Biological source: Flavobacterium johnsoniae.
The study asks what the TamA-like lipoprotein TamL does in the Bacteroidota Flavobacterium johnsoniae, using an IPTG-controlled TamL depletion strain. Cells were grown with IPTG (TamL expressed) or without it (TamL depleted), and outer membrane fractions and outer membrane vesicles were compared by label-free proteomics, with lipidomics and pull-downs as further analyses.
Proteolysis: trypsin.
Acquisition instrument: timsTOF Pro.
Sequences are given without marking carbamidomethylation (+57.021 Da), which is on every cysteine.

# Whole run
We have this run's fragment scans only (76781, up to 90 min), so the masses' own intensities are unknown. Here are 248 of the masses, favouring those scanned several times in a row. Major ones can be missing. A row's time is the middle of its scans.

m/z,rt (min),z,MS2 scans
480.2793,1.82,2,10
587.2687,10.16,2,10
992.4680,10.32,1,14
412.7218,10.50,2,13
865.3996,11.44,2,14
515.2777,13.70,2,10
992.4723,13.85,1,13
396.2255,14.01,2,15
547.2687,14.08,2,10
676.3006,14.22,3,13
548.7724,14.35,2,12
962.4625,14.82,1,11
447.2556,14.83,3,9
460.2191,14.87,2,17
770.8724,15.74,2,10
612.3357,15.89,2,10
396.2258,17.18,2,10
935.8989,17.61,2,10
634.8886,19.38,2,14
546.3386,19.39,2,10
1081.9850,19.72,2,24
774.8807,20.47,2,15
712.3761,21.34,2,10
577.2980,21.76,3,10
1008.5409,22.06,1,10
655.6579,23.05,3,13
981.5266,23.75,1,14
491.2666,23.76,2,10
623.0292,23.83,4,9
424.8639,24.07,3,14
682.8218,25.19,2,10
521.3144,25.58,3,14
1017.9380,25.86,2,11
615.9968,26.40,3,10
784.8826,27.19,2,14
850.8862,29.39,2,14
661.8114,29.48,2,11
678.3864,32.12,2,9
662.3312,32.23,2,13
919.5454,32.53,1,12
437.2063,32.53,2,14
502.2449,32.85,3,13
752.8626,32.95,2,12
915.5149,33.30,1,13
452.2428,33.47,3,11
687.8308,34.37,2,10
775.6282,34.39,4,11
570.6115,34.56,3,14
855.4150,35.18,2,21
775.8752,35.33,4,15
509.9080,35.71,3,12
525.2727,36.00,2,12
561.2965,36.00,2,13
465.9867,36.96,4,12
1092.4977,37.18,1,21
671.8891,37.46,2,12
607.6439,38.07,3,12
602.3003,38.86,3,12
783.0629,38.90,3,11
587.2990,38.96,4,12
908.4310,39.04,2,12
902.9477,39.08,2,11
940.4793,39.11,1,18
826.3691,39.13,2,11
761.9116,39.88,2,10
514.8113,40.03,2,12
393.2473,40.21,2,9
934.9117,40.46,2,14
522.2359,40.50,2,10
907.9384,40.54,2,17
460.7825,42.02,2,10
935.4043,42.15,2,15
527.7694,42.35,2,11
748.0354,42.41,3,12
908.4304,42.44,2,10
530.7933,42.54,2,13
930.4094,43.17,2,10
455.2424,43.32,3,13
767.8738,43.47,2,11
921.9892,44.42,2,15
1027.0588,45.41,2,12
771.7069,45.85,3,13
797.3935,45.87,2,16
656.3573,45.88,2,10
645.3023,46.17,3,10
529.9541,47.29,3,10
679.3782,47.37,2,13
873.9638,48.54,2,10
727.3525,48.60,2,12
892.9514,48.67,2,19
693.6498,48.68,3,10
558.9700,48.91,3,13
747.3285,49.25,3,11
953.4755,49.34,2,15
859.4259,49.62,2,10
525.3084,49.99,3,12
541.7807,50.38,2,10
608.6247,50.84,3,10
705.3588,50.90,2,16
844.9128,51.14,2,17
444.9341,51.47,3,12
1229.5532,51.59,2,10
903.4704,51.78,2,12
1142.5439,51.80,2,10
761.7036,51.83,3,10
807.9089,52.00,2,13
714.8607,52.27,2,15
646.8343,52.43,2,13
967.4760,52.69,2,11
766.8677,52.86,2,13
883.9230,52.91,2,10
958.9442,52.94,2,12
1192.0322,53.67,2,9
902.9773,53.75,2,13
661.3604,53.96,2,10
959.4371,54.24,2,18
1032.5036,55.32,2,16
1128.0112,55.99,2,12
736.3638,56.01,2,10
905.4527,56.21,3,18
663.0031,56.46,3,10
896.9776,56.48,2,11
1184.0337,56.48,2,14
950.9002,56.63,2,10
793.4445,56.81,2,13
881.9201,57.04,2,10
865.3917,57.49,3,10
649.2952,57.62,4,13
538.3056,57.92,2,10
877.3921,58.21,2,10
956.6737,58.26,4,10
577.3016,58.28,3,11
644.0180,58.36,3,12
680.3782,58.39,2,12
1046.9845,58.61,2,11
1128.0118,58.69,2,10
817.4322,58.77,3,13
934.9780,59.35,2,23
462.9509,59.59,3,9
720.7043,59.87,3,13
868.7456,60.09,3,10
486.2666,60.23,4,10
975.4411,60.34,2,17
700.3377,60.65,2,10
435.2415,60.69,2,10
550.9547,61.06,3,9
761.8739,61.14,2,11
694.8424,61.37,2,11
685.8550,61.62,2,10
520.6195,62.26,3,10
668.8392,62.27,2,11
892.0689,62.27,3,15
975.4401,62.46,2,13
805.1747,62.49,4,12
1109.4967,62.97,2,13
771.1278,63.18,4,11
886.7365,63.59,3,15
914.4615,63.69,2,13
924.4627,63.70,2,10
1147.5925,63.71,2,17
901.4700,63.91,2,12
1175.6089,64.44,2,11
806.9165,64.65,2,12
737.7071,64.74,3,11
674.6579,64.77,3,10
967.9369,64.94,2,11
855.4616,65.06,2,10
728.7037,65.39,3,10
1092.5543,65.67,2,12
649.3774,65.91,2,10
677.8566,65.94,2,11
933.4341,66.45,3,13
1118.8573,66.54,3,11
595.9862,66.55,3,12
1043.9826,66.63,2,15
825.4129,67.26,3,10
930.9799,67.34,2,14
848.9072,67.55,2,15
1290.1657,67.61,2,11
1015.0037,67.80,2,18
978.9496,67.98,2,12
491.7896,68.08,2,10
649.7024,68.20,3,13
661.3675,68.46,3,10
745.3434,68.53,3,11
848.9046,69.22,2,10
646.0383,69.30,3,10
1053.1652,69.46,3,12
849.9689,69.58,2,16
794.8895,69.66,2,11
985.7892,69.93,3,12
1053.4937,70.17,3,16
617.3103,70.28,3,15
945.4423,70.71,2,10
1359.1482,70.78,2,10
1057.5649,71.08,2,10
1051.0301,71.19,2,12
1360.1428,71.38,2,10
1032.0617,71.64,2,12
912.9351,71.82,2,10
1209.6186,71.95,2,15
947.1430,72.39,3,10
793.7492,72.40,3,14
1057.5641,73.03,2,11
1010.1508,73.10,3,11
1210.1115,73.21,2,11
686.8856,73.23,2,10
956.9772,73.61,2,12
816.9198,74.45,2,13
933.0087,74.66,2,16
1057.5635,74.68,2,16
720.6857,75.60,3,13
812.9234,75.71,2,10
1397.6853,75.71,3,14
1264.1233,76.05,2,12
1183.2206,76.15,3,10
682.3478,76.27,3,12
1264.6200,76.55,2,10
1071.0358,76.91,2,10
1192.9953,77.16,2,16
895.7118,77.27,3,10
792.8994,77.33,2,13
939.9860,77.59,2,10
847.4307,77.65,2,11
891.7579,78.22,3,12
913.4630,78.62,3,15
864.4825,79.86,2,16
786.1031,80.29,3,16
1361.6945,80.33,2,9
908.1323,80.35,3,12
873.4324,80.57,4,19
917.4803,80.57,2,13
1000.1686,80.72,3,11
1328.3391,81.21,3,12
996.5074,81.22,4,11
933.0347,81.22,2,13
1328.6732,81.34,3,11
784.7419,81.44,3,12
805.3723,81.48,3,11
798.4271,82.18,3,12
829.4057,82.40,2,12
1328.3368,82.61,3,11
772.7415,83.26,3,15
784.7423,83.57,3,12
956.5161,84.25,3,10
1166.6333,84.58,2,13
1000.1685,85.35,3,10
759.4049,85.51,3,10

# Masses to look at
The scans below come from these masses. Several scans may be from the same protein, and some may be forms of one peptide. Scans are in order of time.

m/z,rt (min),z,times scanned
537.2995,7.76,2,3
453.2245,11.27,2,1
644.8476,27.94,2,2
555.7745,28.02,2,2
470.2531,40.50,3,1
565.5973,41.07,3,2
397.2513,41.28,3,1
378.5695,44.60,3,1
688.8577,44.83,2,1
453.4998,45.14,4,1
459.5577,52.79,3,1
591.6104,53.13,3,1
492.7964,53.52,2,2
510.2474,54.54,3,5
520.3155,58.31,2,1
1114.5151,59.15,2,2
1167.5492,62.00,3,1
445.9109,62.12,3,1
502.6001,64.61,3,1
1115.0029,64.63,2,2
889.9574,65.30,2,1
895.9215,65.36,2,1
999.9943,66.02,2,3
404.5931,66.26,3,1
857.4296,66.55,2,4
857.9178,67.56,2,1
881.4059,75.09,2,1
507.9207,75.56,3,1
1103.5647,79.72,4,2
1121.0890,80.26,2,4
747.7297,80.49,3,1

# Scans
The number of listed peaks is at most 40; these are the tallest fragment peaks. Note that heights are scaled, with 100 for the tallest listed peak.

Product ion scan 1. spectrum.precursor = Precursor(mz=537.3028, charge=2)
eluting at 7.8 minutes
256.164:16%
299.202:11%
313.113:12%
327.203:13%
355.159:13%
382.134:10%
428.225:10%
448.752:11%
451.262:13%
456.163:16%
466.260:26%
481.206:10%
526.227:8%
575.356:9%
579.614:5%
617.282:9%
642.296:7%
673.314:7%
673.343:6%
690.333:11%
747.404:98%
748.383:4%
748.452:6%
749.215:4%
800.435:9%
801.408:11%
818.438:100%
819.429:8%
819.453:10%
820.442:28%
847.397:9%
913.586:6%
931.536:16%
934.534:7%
Ranked matches:
1. AALAGDSNVKK (0.90)
From: Uncharacterized protein (SAMN05444388_101249, A0A1M5G4F5)
Matched peaks:
* 256.164 = b3
* 327.203 = b4
* 466.260 = y9++
* 575.356 = y5
* 673.343 = y6-NH3
* 747.404 = y7
* 800.435 = y8-H2O
* 801.408 = y8-NH3
* 818.438 = y8
* 931.536 = y9

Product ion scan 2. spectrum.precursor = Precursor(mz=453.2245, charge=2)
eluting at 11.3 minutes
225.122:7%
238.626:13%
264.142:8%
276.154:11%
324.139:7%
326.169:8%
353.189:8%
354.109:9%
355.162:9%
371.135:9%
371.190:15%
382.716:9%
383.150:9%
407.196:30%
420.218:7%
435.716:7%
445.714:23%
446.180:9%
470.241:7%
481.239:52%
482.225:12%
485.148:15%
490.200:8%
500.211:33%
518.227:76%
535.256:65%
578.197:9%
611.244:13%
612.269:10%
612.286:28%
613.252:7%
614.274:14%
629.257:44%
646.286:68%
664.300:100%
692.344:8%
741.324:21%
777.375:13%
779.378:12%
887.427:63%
Ranked matches: not identified

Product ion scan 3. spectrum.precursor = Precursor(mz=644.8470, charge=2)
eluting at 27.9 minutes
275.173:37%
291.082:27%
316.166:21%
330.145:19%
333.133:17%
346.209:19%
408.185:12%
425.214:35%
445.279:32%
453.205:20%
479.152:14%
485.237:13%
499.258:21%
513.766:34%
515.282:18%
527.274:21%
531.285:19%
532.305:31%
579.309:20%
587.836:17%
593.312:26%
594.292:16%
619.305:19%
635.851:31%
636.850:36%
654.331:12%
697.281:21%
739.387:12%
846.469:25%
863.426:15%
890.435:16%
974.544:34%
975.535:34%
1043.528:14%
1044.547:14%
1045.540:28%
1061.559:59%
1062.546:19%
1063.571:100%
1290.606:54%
Ranked matches:
1. NLSQNSLSVAQK (0.99)
From: Lipopolysaccharide biosynthesis protein (Fjoh_0352, A5FN30)
Matched peaks:
* 275.173 = y2
* 346.209 = y3
* 425.214 = b4-H2O
* 445.279 = y4
* 515.282 = y5-NH3
* 531.285 = y10++
* 532.305 = y5
* 579.309 = y11-NH3++
* 587.836 = y11++
* 635.851 = prec-H2O++
* 739.387 = b7-H2O
* 846.469 = y8
* 974.544 = y9
* 1044.547 = y10-NH3
* 1061.559 = y10

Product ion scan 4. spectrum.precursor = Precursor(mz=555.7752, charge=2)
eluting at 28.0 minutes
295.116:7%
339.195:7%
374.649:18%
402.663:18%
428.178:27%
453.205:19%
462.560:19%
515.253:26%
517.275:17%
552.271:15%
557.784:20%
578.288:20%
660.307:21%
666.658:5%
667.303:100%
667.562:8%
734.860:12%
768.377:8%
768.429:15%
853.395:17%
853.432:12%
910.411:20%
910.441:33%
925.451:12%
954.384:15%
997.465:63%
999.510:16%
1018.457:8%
Ranked matches:
1. ISGSVDVYDR (0.99)
From: SusC-like TonB-dependent receptor (Fjoh_4255, A5FC08)
Matched peaks:
* 453.205 = y3
* 552.271 = y4
* 667.303 = y5
* 853.395 = y7
* 910.441 = y8
* 997.465 = y9

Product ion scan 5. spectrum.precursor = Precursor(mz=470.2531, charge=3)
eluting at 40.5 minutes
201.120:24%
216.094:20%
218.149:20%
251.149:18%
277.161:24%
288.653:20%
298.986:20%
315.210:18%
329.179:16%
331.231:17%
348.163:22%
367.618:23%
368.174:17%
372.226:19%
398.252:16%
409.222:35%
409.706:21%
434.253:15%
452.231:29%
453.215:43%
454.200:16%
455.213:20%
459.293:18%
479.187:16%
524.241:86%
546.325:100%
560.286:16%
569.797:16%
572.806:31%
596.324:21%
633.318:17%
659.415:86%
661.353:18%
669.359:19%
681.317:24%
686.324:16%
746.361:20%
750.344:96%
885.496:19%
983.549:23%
Ranked matches:
1. ASLHDPEISQLAK (0.99)
From: DUF305 domain-containing protein (Fjoh_3077, A5FFC3)
Matched peaks:
* 201.120 = y2-NH3
* 218.149 = y2
* 251.149 = int(LH)
* 331.231 = y3
* 409.222 = b4
* 434.253 = y8-H2O++
* 455.213 = int(DPEI)
* 459.293 = y4
* 479.187 = int(HDPE)
* 524.241 = b5
* 546.325 = y5
* 560.286 = y10-H2O++
* 659.415 = y6
* 669.359 = y12++
* 750.344 = b7
* 885.496 = y8

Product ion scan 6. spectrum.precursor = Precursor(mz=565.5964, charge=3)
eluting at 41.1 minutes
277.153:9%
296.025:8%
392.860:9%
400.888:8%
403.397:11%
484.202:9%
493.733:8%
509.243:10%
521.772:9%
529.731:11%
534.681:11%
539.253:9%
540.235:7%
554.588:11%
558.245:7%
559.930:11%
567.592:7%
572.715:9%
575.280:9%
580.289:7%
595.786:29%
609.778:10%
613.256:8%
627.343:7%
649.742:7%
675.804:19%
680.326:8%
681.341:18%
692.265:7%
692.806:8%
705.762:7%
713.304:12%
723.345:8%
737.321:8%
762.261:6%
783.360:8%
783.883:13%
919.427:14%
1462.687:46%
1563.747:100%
Ranked matches:
1. MTLCNVGHTTFGSNR (0.90)
From: tRNA(Ile)-lysidine synthase (tilS, A0A1M5PZZ2)
Matched peaks:
* 558.245 = b10++
* 559.930 = prec-NH3+++
* 580.289 = y5
* 681.341 = y6
* 723.345 = y13-NH3++
* 919.427 = y8
* 1462.687 = y13
* 1563.747 = y14

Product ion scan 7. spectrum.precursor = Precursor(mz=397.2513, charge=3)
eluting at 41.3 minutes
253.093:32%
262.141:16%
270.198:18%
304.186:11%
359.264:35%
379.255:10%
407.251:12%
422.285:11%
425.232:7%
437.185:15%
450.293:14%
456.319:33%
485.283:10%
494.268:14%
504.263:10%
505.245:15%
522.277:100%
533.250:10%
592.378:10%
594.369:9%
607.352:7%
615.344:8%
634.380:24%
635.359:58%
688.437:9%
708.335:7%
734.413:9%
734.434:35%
Ranked matches:
1. IRHDLVPVLK (0.99)
From: tRNA(Ile)-lysidine synthase (tilS, A0A1M5PZZ2)
Matched peaks:
* 253.093 = int(HD)
* 359.264 = y3
* 379.255 = a3
* 407.251 = b3
* 456.319 = y4
* 504.263 = b4-H2O
* 505.245 = b4-NH3
* 522.277 = b4
* 635.359 = b5
* 734.434 = b6

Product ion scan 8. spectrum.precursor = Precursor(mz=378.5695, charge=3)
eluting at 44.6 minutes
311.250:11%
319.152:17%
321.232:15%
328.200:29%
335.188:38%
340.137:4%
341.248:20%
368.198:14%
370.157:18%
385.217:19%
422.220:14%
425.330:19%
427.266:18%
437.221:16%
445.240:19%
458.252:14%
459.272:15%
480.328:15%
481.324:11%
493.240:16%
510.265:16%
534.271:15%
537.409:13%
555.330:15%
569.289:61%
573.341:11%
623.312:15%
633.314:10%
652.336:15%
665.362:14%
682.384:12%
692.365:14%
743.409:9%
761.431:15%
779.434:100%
Ranked matches:
1. LIKPLFSTSK (0.99)
From: DoxX protein (SAMN05444388_10477, A0A1M5M9B8)
Matched peaks:
* 335.188 = y3
* 422.220 = y4
* 445.240 = int(PLFS)
* 569.289 = y5
* 665.362 = y6-NH3
* 682.384 = y6
* 761.431 = y7-H2O
* 779.434 = y7

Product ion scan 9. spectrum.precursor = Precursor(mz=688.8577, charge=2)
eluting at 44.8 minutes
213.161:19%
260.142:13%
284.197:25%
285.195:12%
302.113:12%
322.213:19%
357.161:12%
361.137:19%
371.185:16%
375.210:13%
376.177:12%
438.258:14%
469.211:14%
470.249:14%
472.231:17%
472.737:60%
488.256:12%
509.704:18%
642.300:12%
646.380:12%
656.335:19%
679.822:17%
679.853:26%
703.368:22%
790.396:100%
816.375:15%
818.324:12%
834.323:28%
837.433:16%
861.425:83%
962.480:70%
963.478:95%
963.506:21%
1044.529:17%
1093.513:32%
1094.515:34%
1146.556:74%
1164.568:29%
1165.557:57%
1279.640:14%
Ranked matches:
1. VIAMTASGADEIAK (0.90)
From: DoxX protein (SAMN05444388_10477, A0A1M5M9B8)
Matched peaks:
* 213.161 = b2
* 284.197 = b3
* 472.737 = y10-H2O++
* 656.335 = b7-H2O
* 679.853 = prec-H2O++
* 703.368 = y7
* 790.396 = y8
* 861.425 = y9
* 962.480 = y10
* 1093.513 = y11
* 1094.515 = y11 isotope
* 1146.556 = y12-H2O
* 1164.568 = y12

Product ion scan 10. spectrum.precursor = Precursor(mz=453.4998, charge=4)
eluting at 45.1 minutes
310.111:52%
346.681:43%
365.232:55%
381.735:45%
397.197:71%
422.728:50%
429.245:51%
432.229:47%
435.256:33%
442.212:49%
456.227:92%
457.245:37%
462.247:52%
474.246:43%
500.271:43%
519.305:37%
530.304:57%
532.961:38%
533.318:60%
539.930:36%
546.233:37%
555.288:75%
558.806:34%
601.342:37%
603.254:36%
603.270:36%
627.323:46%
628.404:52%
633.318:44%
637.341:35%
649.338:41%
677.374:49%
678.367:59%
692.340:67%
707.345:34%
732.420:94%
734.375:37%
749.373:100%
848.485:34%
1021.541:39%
Ranked matches:
1. SKPHLNIGTIGHVDHGK picked at isotope +1 (0.80)
2. anything else (0.20)
From: Elongation factor Tu (tuf, A5FIJ9), if the peptide is right
Matched peaks:
* 346.681 = y6++
* 422.728 = y8-H2O++
* 432.229 = b4-H2O
* 456.227 = y4
* 462.247 = int(PHLN)
* 555.288 = y5
* 677.374 = b6
* 692.340 = y6
* 749.373 = y7

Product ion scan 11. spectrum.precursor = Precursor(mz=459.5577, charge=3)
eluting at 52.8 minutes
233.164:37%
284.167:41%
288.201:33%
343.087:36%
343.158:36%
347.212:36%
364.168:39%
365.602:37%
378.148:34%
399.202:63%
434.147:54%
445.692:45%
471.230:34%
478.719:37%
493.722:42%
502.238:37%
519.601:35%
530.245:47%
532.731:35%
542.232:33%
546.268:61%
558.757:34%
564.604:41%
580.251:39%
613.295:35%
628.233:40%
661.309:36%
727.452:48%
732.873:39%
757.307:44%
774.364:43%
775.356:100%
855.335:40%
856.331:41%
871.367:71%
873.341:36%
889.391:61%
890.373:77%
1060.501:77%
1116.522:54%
Ranked matches:
1. LFGGLDNNFDHK (0.99)
From: Uncharacterized protein (SAMN05444388_10779, A0A1M5QL58)
Matched peaks:
* 233.164 = a2
* 284.167 = y2
* 399.202 = y3
* 530.245 = y9++
* 546.268 = y4
* 558.757 = y10++
* 774.364 = y6
* 871.367 = y7-H2O
* 889.391 = y7
* 1116.522 = y10

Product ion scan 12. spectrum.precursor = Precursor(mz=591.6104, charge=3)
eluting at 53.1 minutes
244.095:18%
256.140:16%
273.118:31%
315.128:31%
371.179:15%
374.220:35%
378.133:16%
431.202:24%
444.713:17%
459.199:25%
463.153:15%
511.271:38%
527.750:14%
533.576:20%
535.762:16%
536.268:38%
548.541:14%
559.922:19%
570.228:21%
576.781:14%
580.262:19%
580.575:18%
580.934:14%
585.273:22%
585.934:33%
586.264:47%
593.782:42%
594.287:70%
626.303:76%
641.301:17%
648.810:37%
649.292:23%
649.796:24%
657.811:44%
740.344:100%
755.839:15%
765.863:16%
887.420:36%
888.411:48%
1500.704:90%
Ranked matches: unassigned

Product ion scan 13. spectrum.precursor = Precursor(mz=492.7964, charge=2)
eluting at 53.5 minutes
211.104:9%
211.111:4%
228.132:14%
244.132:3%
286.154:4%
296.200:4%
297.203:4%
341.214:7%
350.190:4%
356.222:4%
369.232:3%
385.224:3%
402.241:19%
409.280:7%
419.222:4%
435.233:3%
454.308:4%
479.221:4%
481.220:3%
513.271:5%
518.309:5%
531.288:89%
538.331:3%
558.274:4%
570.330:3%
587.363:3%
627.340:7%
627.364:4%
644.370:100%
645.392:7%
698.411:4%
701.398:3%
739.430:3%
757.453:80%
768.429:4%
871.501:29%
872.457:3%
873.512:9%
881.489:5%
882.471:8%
Ranked matches:
1. LNILEVQR (0.99)
From: 1,4-dihydroxy-2-naphthoyl-CoA synthase (menB, A0A1M5V0Q3)
Matched peaks:
* 211.111 = b2-NH3
* 228.132 = b2
* 286.154 = y2-NH3
* 341.214 = b3
* 385.224 = y3-NH3
* 402.241 = y3
* 454.308 = b4
* 513.271 = y4-H2O
* 531.288 = y4
* 627.340 = y5-NH3
* 644.370 = y5
* 757.453 = y6
* 871.501 = y7

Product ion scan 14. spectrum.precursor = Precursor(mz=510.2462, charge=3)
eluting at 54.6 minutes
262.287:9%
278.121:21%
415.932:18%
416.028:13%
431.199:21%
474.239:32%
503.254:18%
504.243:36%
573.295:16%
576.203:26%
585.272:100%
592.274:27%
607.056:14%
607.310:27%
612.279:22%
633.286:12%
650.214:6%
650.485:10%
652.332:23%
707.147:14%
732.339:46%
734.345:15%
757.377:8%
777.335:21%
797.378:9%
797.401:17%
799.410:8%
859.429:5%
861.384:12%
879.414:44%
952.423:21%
Ranked matches:
1. NRGEQFFFVNDR (0.90)
From: DNA mismatch repair protein MutL (mutL, A5FNH2)
Matched peaks:
* 431.199 = b7-H2O++
* 503.254 = y4
* 504.243 = prec-H2O+++
* 585.272 = b5
* 592.274 = y9-H2O++
* 732.339 = b6
* 797.401 = y6
* 861.384 = b7-H2O
* 879.414 = b7

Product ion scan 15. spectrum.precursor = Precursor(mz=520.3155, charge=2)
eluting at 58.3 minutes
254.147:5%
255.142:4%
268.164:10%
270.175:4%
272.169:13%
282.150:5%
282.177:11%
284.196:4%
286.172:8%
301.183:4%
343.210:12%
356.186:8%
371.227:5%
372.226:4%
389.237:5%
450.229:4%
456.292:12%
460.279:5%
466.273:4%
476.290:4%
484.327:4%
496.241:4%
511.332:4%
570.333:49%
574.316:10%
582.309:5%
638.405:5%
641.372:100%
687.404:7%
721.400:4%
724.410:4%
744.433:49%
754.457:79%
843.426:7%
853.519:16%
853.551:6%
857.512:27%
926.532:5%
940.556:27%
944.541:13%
Ranked matches:
1. VSVLANLAPR (0.99)
From: Methionine--tRNA ligase (metG, A5FLM7)
Matched peaks:
* 255.142 = y2-NH3
* 268.164 = b3-H2O
* 272.169 = y2
* 284.196 = int(VLA)
* 286.172 = b3
* 343.210 = y3
* 371.227 = int(SVLA)
* 456.292 = y4
* 570.333 = y5
* 641.372 = y6
* 754.457 = y7
* 853.519 = y8
* 940.556 = y9

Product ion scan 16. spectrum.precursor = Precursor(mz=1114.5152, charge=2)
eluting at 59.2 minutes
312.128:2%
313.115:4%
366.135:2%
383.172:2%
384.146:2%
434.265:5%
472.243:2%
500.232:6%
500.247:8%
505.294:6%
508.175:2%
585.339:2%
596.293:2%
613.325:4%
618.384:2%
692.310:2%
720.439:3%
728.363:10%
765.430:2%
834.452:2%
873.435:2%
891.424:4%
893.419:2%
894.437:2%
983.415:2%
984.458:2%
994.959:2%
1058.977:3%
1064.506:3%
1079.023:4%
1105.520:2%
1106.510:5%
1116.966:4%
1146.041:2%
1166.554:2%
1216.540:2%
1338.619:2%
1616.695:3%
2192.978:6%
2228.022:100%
Ranked matches:
1. NGASAVIDYGNGDCDTLASVTK (0.90)
From: Hypothetical lipoprotein (Fjoh_1783, A5FJ07)
Matched peaks:
* 312.128 = b4-H2O
* 313.115 = b4-NH3
* 383.172 = b5-H2O
* 384.146 = b5-NH3
* 434.265 = y4
* 500.247 = b6
* 505.294 = y5
* 585.339 = a7
* 596.293 = b7-NH3
* 613.325 = b7
* 618.384 = y6
* 728.363 = b8
* 834.452 = y8
* 891.424 = b9
* 984.458 = y19-H2O++
* 1105.520 = prec-H2O++
* 1166.554 = y11
* 1216.540 = b13-H2O
* 2228.022 = prec

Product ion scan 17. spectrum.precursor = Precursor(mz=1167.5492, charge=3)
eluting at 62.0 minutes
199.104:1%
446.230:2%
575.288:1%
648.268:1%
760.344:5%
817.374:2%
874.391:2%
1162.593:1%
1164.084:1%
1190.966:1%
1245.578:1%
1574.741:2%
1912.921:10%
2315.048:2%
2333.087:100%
Ranked matches: none found

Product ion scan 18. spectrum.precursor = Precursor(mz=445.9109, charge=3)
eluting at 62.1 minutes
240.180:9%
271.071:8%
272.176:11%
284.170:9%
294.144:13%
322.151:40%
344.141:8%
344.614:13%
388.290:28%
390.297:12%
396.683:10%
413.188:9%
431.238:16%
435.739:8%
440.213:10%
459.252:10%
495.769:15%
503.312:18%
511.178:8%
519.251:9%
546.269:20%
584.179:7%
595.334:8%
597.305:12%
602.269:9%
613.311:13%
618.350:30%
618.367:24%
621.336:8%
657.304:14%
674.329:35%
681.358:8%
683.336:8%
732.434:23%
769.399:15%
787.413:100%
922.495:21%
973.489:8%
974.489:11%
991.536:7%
Ranked matches:
1. ESLQFLDDLKK (0.90)
From: TIGR02453 family protein (Fjoh_0215, A5FNG1)
Matched peaks:
* 388.290 = y3
* 431.238 = y7-NH3++
* 440.213 = b4-H2O
* 503.312 = y4
* 595.334 = y10-NH3++
* 618.350 = y5
Further peaks fit a co-eluting peptide: TVYWLQDFHK [z=3] - y2 284.170, y4 546.269, y5 674.329, y6 787.413, y7 973.489

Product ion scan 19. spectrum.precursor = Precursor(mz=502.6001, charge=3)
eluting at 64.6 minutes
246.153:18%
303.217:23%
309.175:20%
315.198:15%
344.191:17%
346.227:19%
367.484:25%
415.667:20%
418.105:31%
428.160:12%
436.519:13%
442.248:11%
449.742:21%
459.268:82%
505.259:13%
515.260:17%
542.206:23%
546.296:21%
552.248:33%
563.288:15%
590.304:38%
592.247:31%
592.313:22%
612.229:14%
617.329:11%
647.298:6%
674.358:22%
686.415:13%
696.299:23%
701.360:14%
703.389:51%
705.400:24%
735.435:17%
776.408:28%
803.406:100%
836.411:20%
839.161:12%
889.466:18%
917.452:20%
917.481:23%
Ranked matches:
1. FREALGELMNVAR (0.99)
From: Methionine--tRNA ligase (metG, A5FLM7)
Matched peaks:
* 246.153 = y2
* 309.175 = b5++
* 442.248 = y4-NH3
* 449.742 = b8-H2O++
* 459.268 = y4
* 515.260 = b9-H2O++
* 590.304 = y5
* 617.329 = b5
* 674.358 = b6
* 703.389 = y6
* 803.406 = b7
* 889.466 = y8

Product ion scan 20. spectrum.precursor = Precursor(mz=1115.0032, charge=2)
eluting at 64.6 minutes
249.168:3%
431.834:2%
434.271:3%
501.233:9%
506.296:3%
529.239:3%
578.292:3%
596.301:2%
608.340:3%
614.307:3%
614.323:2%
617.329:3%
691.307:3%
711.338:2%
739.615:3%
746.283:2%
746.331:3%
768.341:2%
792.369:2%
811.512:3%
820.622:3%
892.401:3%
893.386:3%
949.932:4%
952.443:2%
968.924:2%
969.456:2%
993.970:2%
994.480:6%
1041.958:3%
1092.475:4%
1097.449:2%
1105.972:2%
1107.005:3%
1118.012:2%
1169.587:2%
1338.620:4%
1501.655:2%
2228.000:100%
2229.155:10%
Relative to scan 16, the neutral mass is about 0.98 Da heavier. Shifted by that mass: scan 16's b6 to 501.233, b7 to 614.307, b9 to 892.401.
Ranked matches:
1. N[Deamidated]GASAVIDYGNGDCDTLASVTK (0.55)
2. anything else (0.45)
From: Hypothetical lipoprotein (Fjoh_1783, A5FJ07), if the peptide is right
Matched peaks:
* 501.233 = b6
* 596.301 = b7-H2O
* 614.307 = b7
* 711.338 = b8-H2O
* 892.401 = b9
* 949.932 = y18++
* 994.480 = y9
* 1092.475 = y10-NH3
* 1105.972 = prec-H2O++

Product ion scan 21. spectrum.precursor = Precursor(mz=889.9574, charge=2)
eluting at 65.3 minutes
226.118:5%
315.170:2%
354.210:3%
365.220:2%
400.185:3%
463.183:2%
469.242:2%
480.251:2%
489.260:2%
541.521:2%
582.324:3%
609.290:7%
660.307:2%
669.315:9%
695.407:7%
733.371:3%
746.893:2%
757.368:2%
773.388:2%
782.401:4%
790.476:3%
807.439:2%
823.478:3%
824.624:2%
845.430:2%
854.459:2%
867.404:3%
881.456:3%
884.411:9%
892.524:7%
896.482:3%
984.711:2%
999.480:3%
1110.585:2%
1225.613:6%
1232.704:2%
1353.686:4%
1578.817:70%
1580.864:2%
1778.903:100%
Ranked matches:
1. AEPQKDLIQFEDFAK (0.99)
From: Methionine--tRNA ligase (metG, A5FLM7)
Matched peaks:
* 226.118 = int(PQ)
* 365.220 = y3
* 463.183 = int(EDFA)
* 469.242 = int(PQKD)
* 480.251 = y4
* 582.324 = int(PQKDL)
* 609.290 = y5
* 669.315 = b6
* 695.407 = int(PQKDLI)
* 782.401 = b7
* 845.430 = y14-H2O++
* 867.404 = y7-NH3
* 881.456 = prec-NH3++
* 884.411 = y7
* 1110.585 = y9
* 1225.613 = y10
* 1353.686 = y11
* 1578.817 = y13
* 1778.903 = prec

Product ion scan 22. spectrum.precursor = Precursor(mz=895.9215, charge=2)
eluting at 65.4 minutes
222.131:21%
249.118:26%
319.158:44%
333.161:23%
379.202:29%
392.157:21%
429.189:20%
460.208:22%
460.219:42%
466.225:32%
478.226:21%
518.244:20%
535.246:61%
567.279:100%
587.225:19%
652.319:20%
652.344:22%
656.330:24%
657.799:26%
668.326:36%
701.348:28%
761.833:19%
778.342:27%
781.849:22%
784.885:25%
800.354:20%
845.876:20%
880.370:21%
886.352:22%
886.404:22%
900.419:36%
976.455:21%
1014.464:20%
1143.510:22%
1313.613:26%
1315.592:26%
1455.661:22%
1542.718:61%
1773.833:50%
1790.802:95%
Ranked matches:
1. TTFAGGIENTETSTAYK (0.85)
2. anything else (0.15)
From: a variant or close relative of SusC-like TonB-dependent receptor (Fjoh_4255, A5FC08)
Matched peaks:
* 460.219 = b5-H2O
* 478.226 = b5
* 535.246 = b6
* 652.319 = y6-H2O
* 900.419 = y8
* 1014.464 = y9
* 1143.510 = y10
* 1313.613 = y12

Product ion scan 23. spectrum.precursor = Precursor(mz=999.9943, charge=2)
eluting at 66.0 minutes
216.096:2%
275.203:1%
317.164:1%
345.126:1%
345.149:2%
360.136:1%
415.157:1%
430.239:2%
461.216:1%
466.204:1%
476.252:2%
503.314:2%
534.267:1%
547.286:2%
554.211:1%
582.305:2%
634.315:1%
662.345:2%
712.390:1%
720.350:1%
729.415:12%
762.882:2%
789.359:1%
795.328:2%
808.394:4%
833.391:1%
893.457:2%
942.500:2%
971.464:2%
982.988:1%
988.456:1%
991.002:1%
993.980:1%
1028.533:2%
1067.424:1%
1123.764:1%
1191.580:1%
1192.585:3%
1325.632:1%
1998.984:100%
Ranked matches:
1. GASFIAGGFYSPDPEDLKK (0.90)
From: TIGR02453 family protein (Fjoh_0215, A5FNG1)
Matched peaks:
* 216.096 = b3
* 275.203 = y2
* 345.149 = b4-H2O
* 476.252 = b5
* 503.314 = y4
* 547.286 = b6
* 712.390 = y6-NH3
* 729.415 = y6
* 808.394 = b9
* 971.464 = b10
* 991.002 = prec-H2O++
* 1028.533 = y9
* 1191.580 = y10
* 1998.984 = prec

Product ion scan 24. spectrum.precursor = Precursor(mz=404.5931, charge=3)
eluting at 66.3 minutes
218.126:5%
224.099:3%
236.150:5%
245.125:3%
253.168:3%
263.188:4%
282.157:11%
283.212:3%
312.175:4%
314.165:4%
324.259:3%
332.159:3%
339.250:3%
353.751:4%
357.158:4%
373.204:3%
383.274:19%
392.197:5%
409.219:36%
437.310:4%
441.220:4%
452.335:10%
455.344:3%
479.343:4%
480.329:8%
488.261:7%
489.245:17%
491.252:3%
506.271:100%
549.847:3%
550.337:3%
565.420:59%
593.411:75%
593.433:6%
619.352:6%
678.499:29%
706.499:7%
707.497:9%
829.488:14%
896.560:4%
Ranked matches:
1. IIRPLLPFSR (0.99)
From: tRNA(Ile)-lysidine synthase (tilS, A0A1M5PZZ2)
Matched peaks:
* 245.125 = y2-NH3
* 332.159 = int(PFS)
* 353.751 = b6++
* 383.274 = b3
* 392.197 = y3-NH3
* 409.219 = y3
* 452.335 = a4
* 480.329 = b4
* 488.261 = y4-H2O
* 489.245 = y4-NH3
* 506.271 = y4
* 549.847 = y9++
* 565.420 = a5
* 593.411 = b5
* 619.352 = y5
* 678.499 = a6
* 706.499 = b6
* 829.488 = y7

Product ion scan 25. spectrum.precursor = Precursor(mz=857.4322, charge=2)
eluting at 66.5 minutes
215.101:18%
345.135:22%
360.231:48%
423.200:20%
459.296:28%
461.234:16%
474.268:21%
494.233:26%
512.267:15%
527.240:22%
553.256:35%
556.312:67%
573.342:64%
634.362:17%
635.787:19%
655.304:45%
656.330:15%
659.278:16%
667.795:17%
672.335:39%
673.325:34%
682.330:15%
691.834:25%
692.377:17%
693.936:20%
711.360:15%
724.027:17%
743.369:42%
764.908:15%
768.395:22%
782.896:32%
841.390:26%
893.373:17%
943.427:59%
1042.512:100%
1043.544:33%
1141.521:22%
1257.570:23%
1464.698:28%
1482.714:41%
Ranked matches:
1. LVFVNPDADAPNGATVN (0.90)
From: Methionine--tRNA ligase (metG, A5FLM7)
Matched peaks:
* 215.101 = y2-NH3
* 360.231 = b3
* 459.296 = b4
* 461.234 = y5
* 556.312 = b5-NH3
* 573.342 = b5
* 655.304 = y7-NH3
* 672.335 = y7
* 743.369 = y8
* 768.395 = b7-NH3
* 1042.512 = b10
* 1141.521 = y12
* 1464.698 = b15-H2O
* 1482.714 = b15

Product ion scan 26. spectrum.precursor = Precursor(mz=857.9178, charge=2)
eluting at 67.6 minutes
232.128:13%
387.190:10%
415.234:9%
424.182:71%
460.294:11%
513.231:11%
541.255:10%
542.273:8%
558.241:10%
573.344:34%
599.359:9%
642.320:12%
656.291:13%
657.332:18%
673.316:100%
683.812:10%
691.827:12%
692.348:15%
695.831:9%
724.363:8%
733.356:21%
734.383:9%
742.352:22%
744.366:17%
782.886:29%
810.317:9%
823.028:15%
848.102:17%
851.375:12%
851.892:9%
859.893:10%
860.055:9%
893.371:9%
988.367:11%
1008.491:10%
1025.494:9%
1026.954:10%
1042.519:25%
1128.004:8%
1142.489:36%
Against scan 25, the neutral mass is about 0.97 Da heavier. Recurring here: scan 25's b5 and b10. Shifted by that mass: that scan's y7 to 673.316, y12 to 1142.489.
Ranked matches:
1. LVFVNPDADAPN[Deamidated]GATVN (0.80)
2. anything else (0.20)
From: Methionine--tRNA ligase (metG, A5FLM7), if the peptide is right
Matched peaks:
* 232.128 = y2
* 387.190 = y4-NH3
* 558.241 = y6-H2O
* 573.344 = b5
* 656.291 = y7-NH3
* 673.316 = y7
* 744.366 = y8
* 1025.494 = b10-NH3
* 1042.519 = b10
* 1142.489 = y12

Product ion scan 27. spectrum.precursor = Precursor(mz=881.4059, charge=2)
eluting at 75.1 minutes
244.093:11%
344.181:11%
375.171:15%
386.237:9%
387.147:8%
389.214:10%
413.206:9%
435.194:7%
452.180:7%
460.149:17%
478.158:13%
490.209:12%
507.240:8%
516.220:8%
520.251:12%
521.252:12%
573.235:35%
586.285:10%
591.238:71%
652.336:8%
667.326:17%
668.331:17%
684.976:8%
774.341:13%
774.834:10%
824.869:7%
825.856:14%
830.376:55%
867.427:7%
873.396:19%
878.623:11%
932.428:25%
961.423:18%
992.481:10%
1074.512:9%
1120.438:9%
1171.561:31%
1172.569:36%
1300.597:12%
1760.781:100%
Ranked matches:
1. LTCSEPLMYFMQNK (0.99)
From: Metal dependent phosphohydrolase (Fjoh_2905, A5FFU3)
Matched peaks:
* 375.171 = b3
* 389.214 = y3
* 478.158 = int(TCSE)
* 520.251 = y4
* 573.235 = b5-H2O
* 586.285 = y9++
* 591.238 = b5
* 667.326 = y5
* 774.341 = y12++
* 824.869 = y13++
* 830.376 = y6
* 932.428 = b8
* 961.423 = y7
* 1074.512 = y8
* 1171.561 = y9
* 1172.569 = y9 isotope
* 1300.597 = y10

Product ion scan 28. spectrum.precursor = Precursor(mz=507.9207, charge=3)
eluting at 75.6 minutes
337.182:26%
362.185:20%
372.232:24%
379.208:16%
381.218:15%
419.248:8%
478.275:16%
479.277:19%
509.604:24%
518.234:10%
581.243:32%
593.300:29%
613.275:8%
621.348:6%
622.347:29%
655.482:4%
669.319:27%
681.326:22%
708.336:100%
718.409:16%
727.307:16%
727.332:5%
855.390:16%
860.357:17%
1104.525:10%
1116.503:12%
Ranked matches:
1. ALPHTFFDDVFGR (0.99)
From: Heat shock protein Hsp20 (SAMN05444388_11620, A0A1M5V7A3)
Matched peaks:
* 362.185 = y3-NH3
* 379.208 = y3
* 419.248 = b4
* 478.275 = y4
* 593.300 = y5
* 669.319 = y11++
* 708.336 = y6
* 855.390 = y7

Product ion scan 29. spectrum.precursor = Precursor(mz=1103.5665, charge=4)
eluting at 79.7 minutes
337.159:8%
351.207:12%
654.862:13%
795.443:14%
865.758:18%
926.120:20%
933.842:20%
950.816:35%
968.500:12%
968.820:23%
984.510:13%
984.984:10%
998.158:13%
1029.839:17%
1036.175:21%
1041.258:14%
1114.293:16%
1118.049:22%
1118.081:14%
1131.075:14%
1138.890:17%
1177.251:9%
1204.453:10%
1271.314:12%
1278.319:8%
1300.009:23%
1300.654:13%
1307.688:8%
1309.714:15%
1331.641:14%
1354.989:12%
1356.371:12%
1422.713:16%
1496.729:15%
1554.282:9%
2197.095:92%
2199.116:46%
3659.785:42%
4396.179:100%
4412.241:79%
Ranked matches: no reliable match

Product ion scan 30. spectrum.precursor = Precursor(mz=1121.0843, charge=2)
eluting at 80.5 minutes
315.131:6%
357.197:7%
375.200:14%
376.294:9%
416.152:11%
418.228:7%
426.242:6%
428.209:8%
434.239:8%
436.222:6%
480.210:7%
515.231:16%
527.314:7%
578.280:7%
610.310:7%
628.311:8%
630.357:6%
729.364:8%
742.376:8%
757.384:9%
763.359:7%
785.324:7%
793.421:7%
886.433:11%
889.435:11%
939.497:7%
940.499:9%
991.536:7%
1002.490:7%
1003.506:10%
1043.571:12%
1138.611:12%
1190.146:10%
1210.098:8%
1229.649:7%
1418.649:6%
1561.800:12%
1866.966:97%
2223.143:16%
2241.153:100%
Ranked matches:
1. NFLPSCAVITTVLTNNTFTK (0.90)
From: Hypothetical lipoprotein (Fjoh_1783, A5FJ07)
Matched peaks:
* 357.197 = b3-H2O
* 375.200 = b3
* 610.310 = y5
* 628.311 = int(PSCAVI)
* 889.435 = b8
* 1002.490 = b9
* 1138.611 = y10
* 1866.966 = y17
* 2241.153 = prec

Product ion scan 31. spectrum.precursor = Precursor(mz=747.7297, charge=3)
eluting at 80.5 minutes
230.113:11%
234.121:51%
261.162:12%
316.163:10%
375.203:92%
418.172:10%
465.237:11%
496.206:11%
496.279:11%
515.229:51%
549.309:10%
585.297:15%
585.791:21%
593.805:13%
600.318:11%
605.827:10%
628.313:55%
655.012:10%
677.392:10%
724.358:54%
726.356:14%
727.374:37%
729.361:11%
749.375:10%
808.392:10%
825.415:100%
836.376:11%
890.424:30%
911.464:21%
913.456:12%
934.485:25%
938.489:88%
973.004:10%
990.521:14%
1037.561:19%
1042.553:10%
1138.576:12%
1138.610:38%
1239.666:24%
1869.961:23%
Ranked matches:
1. NFLPSCAVITTVLTNNTFTK (0.90)
From: Hypothetical lipoprotein (Fjoh_1783, A5FJ07)
Matched peaks:
* 234.121 = a2
* 261.162 = int(FL)
* 375.203 = b3
* 418.172 = int(SCAV)
* 496.279 = y4
* 515.229 = int(PSCAV)
* 628.313 = int(PSCAVI)
* 724.358 = y6
* 808.392 = y7-NH3
* 825.415 = y7
* 938.489 = y8
* 990.521 = y18++
* 1037.561 = y9
* 1138.610 = y10
* 1239.666 = y11

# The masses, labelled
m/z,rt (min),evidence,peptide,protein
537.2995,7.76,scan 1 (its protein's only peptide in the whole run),AALAGDSNVKK,Uncharacterized protein (A0A1M5G4F5) (rests on one peptide)
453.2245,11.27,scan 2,not assigned,-
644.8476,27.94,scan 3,NLSQNSLSVAQK,Lipopolysaccharide biosynthesis protein (A5FN30)
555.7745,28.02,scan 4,ISGSVDVYDR,SusC-like TonB-dependent receptor (A5FC08)
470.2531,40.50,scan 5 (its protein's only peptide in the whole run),ASLHDPEISQLAK,DUF305 domain-containing protein (A5FFC3) (rests on one peptide)
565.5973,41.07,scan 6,MTLCNVGHTTFGSNR,tilS
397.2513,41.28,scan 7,IRHDLVPVLK,tilS
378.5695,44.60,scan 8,LIKPLFSTSK,DoxX protein (A0A1M5M9B8)
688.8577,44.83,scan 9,VIAMTASGADEIAK,DoxX protein (A0A1M5M9B8)
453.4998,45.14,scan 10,SKPHLNIGTIGHVDHGK picked at isotope +1 (uncertain),"tuf, if the peptide is right"
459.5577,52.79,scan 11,LFGGLDNNFDHK,Uncharacterized protein (A0A1M5QL58)
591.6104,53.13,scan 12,not assigned,-
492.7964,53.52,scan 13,LNILEVQR,menB
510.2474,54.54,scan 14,NRGEQFFFVNDR,mutL
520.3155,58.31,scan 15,VSVLANLAPR,metG
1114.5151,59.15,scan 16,NGASAVIDYGNGDCDTLASVTK,Hypothetical lipoprotein (A5FJ07)
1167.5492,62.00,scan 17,not assigned,-
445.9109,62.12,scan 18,ESLQFLDDLKK,TIGR02453 family protein (A5FNG1)
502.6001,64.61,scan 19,FREALGELMNVAR,metG
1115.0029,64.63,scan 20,N[Deamidated]GASAVIDYGNGDCDTLASVTK (uncertain),"Hypothetical lipoprotein (A5FJ07), if the peptide is right"
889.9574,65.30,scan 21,AEPQKDLIQFEDFAK,metG
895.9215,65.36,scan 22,TTFAGGIENTETSTAYK,a variant or close relative of SusC-like TonB-dependent receptor (A5FC08)
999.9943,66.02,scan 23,GASFIAGGFYSPDPEDLKK,TIGR02453 family protein (A5FNG1)
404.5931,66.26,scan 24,IIRPLLPFSR,tilS
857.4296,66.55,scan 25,LVFVNPDADAPNGATVN,metG
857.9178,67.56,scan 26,LVFVNPDADAPN[Deamidated]GATVN (uncertain),"metG, if the peptide is right"
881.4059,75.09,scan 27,LTCSEPLMYFMQNK,Metal dependent phosphohydrolase (A5FFU3)
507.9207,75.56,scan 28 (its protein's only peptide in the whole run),ALPHTFFDDVFGR,Heat shock protein Hsp20 (A0A1M5V7A3) (rests on one peptide)
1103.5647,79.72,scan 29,not assigned,-
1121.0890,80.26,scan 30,NFLPSCAVITTVLTNNTFTK,Hypothetical lipoprotein (A5FJ07)
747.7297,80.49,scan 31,NFLPSCAVITTVLTNNTFTK,Hypothetical lipoprotein (A5FJ07)

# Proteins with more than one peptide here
- Scans 4 and 22: 2 peptides of SusC-like TonB-dependent receptor (Fjoh_4255, A5FC08) or of its close relatives.
- Scans 6, 7 and 24: 3 peptides of tRNA(Ile)-lysidine synthase (tilS, A0A1M5PZZ2). These scans cover residues 184-193, 223-232 and 362-376 of its 465 residues.
- Scans 8 and 9: 2 peptides of DoxX protein (SAMN05444388_10477, A0A1M5M9B8). These scans cover residues 141-150 and 302-315 of its 373 residues.
- Scans 15, 19, 21 and 25: 4 peptides of Methionine--tRNA ligase (metG, A5FLM7). These scans cover residues 446-458, 599-613, 665-674 and 695-711 of its 711 residues. Scan 26 may belong here too.
- Scans 16, 30 and 31: 2 peptides of Hypothetical lipoprotein (Fjoh_1783, A5FJ07). These scans cover residues 76-95 and 254-275 of its 286 residues. Scan 20 may belong here too.
- Scans 18 and 23: 2 peptides of TIGR02453 family protein (Fjoh_0215, A5FNG1). These scans cover residues 5-15 and 106-124 of its 225 residues.